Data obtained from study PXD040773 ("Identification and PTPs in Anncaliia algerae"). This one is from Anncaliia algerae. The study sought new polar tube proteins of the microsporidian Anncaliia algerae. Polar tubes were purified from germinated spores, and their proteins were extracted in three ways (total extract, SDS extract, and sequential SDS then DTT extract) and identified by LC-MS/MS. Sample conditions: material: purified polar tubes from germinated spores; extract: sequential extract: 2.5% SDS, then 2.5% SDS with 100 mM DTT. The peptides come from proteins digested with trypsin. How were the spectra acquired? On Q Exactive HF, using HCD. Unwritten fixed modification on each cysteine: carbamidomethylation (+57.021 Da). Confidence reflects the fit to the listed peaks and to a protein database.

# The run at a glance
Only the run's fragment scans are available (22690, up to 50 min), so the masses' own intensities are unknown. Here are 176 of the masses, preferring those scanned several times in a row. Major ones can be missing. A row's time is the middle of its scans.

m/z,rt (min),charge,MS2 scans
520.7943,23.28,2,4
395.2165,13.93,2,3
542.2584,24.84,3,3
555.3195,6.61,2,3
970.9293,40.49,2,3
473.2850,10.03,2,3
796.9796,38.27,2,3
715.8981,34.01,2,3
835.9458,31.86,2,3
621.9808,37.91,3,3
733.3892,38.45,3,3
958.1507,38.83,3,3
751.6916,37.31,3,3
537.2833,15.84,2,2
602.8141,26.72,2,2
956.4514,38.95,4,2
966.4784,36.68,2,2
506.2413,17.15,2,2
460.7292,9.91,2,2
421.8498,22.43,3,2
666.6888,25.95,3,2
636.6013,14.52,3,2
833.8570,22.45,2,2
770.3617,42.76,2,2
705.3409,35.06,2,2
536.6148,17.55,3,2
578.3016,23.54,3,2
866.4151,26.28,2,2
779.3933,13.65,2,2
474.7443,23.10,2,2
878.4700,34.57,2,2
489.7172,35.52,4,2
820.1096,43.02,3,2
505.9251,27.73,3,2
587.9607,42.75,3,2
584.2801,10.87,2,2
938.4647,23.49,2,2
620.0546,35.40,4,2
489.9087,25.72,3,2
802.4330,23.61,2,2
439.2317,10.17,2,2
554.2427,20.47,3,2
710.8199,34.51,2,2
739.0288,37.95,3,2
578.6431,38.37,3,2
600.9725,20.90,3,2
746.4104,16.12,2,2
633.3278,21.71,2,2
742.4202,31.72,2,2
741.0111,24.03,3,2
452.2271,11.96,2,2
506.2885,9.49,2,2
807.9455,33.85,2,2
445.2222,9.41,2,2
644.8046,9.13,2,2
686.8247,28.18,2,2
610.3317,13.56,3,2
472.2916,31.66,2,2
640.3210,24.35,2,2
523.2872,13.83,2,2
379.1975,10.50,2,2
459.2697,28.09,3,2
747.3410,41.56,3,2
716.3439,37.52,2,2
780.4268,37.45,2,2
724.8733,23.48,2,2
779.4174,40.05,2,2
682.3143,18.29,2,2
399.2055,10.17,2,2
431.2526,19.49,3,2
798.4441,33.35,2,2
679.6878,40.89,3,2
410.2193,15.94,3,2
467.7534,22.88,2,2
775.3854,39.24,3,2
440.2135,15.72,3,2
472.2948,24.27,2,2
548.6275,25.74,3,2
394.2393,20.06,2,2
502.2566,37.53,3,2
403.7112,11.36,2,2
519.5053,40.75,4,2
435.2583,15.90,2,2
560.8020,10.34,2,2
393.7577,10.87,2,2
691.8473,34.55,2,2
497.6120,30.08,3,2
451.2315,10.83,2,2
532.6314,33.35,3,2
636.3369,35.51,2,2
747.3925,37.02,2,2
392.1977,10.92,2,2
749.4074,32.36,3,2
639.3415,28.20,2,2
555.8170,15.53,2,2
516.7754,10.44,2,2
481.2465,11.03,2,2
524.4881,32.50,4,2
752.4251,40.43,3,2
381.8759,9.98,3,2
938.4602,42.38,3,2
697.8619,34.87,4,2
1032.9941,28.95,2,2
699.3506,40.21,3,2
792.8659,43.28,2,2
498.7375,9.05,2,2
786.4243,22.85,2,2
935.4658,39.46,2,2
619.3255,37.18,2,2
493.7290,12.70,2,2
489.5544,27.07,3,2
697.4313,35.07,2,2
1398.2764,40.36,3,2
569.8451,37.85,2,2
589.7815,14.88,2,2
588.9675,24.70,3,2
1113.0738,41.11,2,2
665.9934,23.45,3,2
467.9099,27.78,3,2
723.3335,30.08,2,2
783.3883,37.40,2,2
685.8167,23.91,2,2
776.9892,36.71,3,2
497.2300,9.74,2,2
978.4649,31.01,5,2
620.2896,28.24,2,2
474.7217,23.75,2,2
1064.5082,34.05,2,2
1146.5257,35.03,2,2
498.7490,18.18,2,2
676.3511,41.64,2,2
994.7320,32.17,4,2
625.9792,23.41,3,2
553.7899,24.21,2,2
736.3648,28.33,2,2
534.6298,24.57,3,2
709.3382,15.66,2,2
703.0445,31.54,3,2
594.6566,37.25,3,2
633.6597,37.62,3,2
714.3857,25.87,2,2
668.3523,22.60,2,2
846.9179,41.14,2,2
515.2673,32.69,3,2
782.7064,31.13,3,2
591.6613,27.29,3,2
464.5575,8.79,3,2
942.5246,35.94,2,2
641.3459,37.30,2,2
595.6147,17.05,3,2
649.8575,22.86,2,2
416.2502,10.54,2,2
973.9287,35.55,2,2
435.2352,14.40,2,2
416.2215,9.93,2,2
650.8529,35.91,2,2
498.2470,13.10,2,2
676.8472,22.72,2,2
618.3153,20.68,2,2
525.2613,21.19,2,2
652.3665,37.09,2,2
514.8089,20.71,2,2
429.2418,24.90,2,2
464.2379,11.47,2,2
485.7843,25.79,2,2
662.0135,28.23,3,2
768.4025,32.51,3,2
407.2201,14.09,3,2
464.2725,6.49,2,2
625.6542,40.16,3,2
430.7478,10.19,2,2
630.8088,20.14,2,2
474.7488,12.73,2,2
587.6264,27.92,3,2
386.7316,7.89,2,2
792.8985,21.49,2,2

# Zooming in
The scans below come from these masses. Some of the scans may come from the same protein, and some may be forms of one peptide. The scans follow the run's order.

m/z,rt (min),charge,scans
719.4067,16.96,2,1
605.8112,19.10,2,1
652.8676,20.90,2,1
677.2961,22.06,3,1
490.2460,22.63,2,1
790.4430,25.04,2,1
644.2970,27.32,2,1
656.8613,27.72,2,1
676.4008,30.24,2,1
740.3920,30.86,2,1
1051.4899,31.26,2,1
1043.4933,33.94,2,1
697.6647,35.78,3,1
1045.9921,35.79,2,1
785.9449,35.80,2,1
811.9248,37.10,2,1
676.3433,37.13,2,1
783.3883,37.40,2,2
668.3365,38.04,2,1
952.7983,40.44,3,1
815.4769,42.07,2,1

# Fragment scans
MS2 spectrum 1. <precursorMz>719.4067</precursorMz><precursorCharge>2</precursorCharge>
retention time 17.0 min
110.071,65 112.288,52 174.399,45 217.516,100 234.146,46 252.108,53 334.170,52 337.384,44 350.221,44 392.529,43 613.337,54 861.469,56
Ions assigned:
110.071 imm(H)
234.146 y2
252.108 int HN
350.221 b3
613.337 y11^2+
861.469 y8
Call: VLHNLTQVGEISK [90%]

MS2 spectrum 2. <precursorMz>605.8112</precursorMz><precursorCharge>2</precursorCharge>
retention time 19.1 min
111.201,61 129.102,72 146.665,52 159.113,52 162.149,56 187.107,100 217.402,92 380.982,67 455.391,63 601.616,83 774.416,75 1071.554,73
Ions assigned:
129.102 y1-H2O
159.113 a2
187.107 b2
774.416 y7
Call: VSSYPISGICK [60%]

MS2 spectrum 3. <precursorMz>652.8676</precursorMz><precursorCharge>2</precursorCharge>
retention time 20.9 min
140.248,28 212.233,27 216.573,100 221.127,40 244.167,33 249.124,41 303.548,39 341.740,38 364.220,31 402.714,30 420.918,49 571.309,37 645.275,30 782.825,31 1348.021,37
Ions assigned:
221.127 a2
244.167 y2
249.124 b2
571.309 y5
Call: TFIMLKPETPK [90%]

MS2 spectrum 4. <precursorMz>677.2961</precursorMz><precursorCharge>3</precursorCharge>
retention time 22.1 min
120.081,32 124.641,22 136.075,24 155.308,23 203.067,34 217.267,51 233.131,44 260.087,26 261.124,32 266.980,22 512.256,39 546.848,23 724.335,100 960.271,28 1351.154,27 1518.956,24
Ions assigned:
136.075 imm(Y)
203.067 b2
233.131 int PY-CO
260.087 b3
261.124 int PY
512.256 y4
724.335 y6
Call: SDGTPYLDNDDIPDHAER [60%]

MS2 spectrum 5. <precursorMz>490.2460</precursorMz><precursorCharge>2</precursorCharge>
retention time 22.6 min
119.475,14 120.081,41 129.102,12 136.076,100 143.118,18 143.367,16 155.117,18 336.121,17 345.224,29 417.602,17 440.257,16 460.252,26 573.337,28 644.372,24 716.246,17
Ions assigned:
136.076 imm(Y)
336.121 b3
345.224 y3
460.252 y4
573.337 y5
644.372 y6
Call: GDYAIDLGR [99%]

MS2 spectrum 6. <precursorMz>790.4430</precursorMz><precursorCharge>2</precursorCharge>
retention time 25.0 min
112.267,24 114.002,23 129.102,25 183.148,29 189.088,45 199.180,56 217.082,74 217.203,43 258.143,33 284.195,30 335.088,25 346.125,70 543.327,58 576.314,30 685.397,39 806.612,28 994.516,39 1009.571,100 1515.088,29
Ions assigned:
199.180 a2
284.195 b3
543.327 y5
685.397 y7
1009.571 y10
Call: IIGATDPINAAPGTIR [90%]

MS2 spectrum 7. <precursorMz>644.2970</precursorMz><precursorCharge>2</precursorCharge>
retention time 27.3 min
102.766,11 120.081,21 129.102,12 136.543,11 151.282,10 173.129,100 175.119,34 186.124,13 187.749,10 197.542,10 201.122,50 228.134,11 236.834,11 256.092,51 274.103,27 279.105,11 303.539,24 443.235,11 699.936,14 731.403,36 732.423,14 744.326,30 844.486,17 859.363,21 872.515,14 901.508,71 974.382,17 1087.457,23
Ions assigned:
173.129 a2
175.119 y1
201.122 b2
744.326 y5
859.363 y6
974.382 y7
1087.457 y8
Call: SILDDYEYNR [99%]

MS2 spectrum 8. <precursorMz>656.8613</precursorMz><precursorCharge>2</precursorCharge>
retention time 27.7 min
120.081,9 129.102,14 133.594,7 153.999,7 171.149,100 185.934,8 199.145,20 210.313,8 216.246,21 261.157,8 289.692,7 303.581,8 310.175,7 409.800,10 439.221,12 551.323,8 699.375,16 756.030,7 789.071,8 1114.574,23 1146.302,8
Ions assigned:
120.081 imm(F)
129.102 y1-H2O
171.149 a2
199.145 b2
310.175 y2
439.221 y3
699.375 y5
1114.574 y10
Call: VVGSGTLFIEYK [90%]

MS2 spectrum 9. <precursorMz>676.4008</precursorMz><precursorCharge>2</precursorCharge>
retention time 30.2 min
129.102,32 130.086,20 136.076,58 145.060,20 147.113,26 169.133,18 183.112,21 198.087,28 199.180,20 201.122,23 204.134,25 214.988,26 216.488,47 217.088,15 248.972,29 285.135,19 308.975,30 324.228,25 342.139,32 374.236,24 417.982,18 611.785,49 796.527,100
Ions assigned:
129.102 y1-H2O
130.086 y1-NH3
145.060 b2
147.113 y1
204.134 y2
324.228 int PLI
342.139 b4-H2O
374.236 y4
796.527 y8
Call: SGTNPVPLIVGIGK [90%]

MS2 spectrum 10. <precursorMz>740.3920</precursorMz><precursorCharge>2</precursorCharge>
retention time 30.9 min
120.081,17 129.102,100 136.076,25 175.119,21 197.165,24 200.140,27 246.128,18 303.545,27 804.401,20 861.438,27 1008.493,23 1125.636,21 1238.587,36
Ions assigned:
120.081 imm(F)
175.119 y1
804.401 y6
861.438 y7
1008.493 y8
1238.587 y10
Call: KIETFGWVWSAR [90%]

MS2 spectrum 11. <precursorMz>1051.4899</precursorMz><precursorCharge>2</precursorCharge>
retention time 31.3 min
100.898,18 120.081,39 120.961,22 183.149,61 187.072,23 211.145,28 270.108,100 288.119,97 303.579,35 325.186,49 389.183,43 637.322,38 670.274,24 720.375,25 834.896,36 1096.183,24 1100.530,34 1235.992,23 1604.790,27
Ions assigned:
120.081 imm(F)
183.149 int PI-CO
187.072 b2
211.145 int PI
270.108 b3-H2O
288.119 b3
325.186 int PIN
637.322 y5
1100.530 y9
Call: ADTFPINNETSQFTM[+15.9949]LEK [60%]

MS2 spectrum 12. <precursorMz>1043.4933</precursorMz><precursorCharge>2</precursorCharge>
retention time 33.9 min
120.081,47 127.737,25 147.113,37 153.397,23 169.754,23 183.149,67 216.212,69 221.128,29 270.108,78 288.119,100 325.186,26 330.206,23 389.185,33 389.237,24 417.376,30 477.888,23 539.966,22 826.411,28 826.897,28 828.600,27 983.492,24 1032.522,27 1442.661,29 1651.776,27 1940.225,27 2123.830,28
Ions assigned:
120.081 imm(F)
147.113 y1
270.108 b3-H2O
288.119 b3
325.186 int PIN
389.237 y3
826.411 y14^2+
983.492 y8
1651.776 y14
Call: ADTFPINNETSQFTMLEK [90%]

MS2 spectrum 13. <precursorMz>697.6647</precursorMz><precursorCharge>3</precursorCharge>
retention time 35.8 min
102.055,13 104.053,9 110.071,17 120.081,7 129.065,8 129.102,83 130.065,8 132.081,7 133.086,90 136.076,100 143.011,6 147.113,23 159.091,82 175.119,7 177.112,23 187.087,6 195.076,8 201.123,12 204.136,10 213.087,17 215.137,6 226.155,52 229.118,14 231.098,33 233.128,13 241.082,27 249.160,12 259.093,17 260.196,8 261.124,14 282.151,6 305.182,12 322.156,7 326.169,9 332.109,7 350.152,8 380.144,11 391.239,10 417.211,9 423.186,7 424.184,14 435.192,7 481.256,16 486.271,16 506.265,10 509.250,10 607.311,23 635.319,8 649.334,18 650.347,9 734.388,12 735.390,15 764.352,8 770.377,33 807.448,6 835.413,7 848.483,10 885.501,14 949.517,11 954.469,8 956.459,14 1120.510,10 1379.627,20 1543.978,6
Ions assigned:
102.055 a1
104.053 imm(M)
129.102 y1-H2O
136.076 imm(Y)
147.113 y1
159.091 imm(W)
231.098 a2
241.082 b2-H2O
259.093 b2
260.196 y2
326.169 int IDP
380.144 int YTD
391.239 y3
424.184 int PYY
486.271 int PKPY
506.265 y4
607.311 y5
649.334 int PKPYY
770.377 y6
835.413 int PKPYYW
954.469 b8-H2O
956.459 y7
1379.627 y10
Call: EEIDPKPYYWYTDMLK [99%]

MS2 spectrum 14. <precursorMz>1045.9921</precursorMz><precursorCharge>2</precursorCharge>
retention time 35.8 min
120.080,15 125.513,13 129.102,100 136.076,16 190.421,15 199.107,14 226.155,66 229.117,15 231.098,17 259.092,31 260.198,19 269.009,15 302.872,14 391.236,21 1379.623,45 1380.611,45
Same neutral mass as scan 13, at another charge and at about the same time. Recurring here: that scan's b2, y2, y3 and y10.
Ions assigned:
129.102 y1-H2O
136.076 imm(Y)
231.098 a2
259.092 b2
260.198 y2
391.236 y3
1379.623 y10
Call: EEIDPKPYYWYTDMLK [90%]

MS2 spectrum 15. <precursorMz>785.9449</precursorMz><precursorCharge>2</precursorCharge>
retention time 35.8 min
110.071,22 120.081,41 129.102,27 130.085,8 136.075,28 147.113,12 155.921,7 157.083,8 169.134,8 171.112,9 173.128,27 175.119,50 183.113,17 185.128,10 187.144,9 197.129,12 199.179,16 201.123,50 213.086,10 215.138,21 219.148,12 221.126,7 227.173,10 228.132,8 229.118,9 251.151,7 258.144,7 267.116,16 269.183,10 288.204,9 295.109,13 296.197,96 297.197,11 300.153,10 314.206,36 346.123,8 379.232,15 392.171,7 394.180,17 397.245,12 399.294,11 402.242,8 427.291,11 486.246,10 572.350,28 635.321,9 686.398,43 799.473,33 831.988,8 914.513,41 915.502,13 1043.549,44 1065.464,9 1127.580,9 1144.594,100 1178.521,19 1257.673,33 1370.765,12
Ions assigned:
171.112 int GL
173.128 a2
175.119 y1
183.113 b2-H2O
187.144 int LT-CO
197.129 int LT-H2O
199.179 int LL-CO
201.123 b2
215.138 int LT
227.173 int LL
228.132 int IN
229.118 int DI
288.204 y2
296.197 b3-H2O
314.206 b3
346.123 int TED
399.294 a4
402.242 y3
427.291 b4
572.350 y5
686.398 y6
799.473 y7
914.513 y8
1043.549 y9
1127.580 y10-NH3
1144.594 y10
1257.673 y11
1370.765 y12
Call: ISLLTEDINGLNIR [99%]

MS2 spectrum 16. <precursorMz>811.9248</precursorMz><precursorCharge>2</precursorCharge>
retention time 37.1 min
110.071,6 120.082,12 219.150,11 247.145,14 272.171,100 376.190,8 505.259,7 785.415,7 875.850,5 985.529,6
Ions assigned:
120.082 imm(F)
219.150 a2
247.145 b2
272.171 y2
376.190 int FLD
785.415 y7
985.529 y9
Call: VFLDYLSTTPVDPR [90%]

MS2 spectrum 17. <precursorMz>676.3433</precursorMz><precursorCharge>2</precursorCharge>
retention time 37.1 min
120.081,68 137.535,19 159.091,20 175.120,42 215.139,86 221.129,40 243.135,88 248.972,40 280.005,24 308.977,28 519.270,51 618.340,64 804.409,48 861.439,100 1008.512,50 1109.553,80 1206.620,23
Compared with scan 10, this peptide measures about 128.10 Da lighter. The peaks in common include scan 10's y1, y6, y7 and y8.
Ions assigned:
120.081 imm(F)
159.091 imm(W)
175.120 y1
215.139 a2
243.135 b2
519.270 y4
618.340 y5
804.409 y6
861.439 y7
1008.512 y8
1109.553 y9
Call: IETFGWVWSAR [99%]

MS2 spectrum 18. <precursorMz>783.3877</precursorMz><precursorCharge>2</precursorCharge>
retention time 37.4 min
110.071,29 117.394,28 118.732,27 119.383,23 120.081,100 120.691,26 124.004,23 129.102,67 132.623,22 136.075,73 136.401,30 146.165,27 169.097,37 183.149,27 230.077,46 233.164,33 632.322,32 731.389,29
Ions assigned:
129.102 y1-H2O
136.075 imm(Y)
230.077 b2
632.322 y6
731.389 y7
Call: NDDYTLLVAEIDGK [60%]

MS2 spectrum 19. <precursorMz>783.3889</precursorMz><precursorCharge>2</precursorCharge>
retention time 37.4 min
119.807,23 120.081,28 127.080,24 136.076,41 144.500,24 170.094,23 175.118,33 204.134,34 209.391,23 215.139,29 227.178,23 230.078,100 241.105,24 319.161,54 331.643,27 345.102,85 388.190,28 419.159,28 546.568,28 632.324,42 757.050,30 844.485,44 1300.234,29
Ions assigned:
136.076 imm(Y)
204.134 y2
215.139 int TL
230.078 b2
319.161 y3
345.102 b3
632.324 y6
844.485 y8
Call: NDDYTLLVAEIDGK [90%]

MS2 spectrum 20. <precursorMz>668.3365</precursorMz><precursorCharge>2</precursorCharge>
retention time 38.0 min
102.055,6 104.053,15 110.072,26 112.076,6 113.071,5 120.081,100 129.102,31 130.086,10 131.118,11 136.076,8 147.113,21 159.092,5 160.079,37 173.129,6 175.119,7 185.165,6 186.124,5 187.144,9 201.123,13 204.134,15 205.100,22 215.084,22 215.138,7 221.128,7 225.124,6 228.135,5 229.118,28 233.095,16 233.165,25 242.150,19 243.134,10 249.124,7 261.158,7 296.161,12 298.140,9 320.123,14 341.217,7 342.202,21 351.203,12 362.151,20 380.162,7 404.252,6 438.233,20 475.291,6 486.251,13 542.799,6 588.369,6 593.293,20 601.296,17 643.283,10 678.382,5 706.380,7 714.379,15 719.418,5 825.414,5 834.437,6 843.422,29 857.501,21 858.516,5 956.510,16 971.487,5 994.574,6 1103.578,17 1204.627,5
Ions assigned:
102.055 imm(E)
104.053 imm(M)
120.081 imm(F)
129.102 y1-H2O
130.086 y1-NH3
136.076 imm(Y)
147.113 y1
205.100 a2
215.084 b2-H2O
215.138 int IE-CO
221.128 int TF-CO
225.124 int IE-H2O
233.095 b2
233.165 int FI-CO
243.134 int IE
249.124 int TF
261.158 int FI
351.203 y3
362.151 b3-H2O
380.162 b3
438.233 y4
601.296 y5
714.379 y6
825.414 y7-H2O
843.422 y7
956.510 y8
1103.578 y9
1204.627 y10
Call: MTFIELYSGFK [98%]

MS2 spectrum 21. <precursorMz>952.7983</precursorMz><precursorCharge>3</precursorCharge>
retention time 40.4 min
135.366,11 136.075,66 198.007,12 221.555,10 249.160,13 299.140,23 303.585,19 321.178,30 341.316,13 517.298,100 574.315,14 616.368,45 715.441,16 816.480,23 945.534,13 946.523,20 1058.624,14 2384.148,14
Ions assigned:
136.075 imm(Y)
299.140 a2
321.178 y3
517.298 y5
616.368 y6
715.441 y7
816.480 y8
945.534 y9
1058.624 y10
Call: YYDSDAYLTQSSQLYLETVVPVSSK [90%]

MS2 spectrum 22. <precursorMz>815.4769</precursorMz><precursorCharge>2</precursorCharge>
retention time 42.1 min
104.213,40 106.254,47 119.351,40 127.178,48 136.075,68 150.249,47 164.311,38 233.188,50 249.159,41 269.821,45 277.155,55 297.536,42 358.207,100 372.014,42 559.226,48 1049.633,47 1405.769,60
Ions assigned:
136.075 imm(Y)
249.159 a2
277.155 b2
358.207 y3
Call: IYEIVDSLILIPNK [60%]

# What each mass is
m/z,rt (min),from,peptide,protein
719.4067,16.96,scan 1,VLHNLTQVGEISK,Glucosamine 6-phosphate N-acetyltransferase (A0A059EWV6)
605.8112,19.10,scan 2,VSSYPISGICK (uncertain),"CNH domain-containing protein (A0A059EZR0), if the peptide is right"
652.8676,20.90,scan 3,TFIMLKPETPK,Nucleoside diphosphate kinase (A0A059EW63)
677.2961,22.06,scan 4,SDGTPYLDNDDIPDHAER (uncertain),"asparagine--tRNA ligase (A0A059F2Z9), if the peptide is right"
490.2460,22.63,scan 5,GDYAIDLGR,Nucleoside diphosphate kinase (A0A059EW63)
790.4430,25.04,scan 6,IIGATDPINAAPGTIR,Nucleoside diphosphate kinase (A0A059EW63)
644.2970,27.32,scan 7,SILDDYEYNR,PFU domain-containing protein (A0A059F5I1)
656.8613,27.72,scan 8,VVGSGTLFIEYK,Glucosamine 6-phosphate N-acetyltransferase (A0A059EWV6)
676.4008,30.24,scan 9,SGTNPVPLIVGIGK,"Cysteine desulfurase, mitosomal (A0A059F4G7)"
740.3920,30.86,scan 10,KIETFGWVWSAR,asparagine--tRNA ligase (A0A059F2Z9)
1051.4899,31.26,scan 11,ADTFPINNETSQFTM[+15.9949]LEK (uncertain),"asparagine--tRNA ligase (A0A059F2Z9), if the peptide is right"
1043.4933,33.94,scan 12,ADTFPINNETSQFTMLEK,asparagine--tRNA ligase (A0A059F2Z9)
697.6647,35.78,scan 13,EEIDPKPYYWYTDMLK,asparagine--tRNA ligase (A0A059F2Z9)
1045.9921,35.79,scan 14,EEIDPKPYYWYTDMLK,asparagine--tRNA ligase (A0A059F2Z9)
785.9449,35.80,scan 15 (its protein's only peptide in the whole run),ISLLTEDINGLNIR,Spc7 kinetochore protein domain-containing protein (A0A059EVU1) (rests on one peptide)
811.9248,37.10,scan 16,VFLDYLSTTPVDPR,"Cysteine desulfurase, mitosomal (A0A059F4G7)"
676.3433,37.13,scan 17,IETFGWVWSAR,asparagine--tRNA ligase (A0A059F2Z9)
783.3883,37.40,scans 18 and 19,NDDYTLLVAEIDGK,Glucosamine 6-phosphate N-acetyltransferase (A0A059EWV6)
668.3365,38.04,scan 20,MTFIELYSGFK,asparagine--tRNA ligase (A0A059F2Z9)
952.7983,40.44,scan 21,YYDSDAYLTQSSQLYLETVVPVSSK,asparagine--tRNA ligase (A0A059F2Z9)
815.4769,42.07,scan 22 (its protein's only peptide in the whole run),IYEIVDSLILIPNK (uncertain),"Uncharacterized protein (A0A059EW43), if the peptide is right (rests on one peptide)"

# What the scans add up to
- Scans 1, 8 and 19: 3 peptides of Glucosamine 6-phosphate N-acetyltransferase (H312_03220, A0A059EWV6). These scans cover residues 21-33 and 46-71 of its 145 residues. Scan 18 may belong here too.
- Scans 3, 5 and 6: 3 peptides of Nucleoside diphosphate kinase (H312_03331, A0A059EW63). These scans cover residues 4-14 and 87-111 of its 148 residues.
- Scans 9 and 16: 2 peptides of Cysteine desulfurase, mitosomal (H312_00658, A0A059F4G7). These scans cover residues 5-18 and 239-252 of its 416 residues.
- Scans 10, 12, 13, 14, 17, 20 and 21: 6 peptides of asparagine--tRNA ligase (H312_01055, A0A059F2Z9). These scans cover residues 42-53, 58-68, 117-134, 191-215 and 390-405 of its 446 residues. Scans 4 and 11 may belong here too.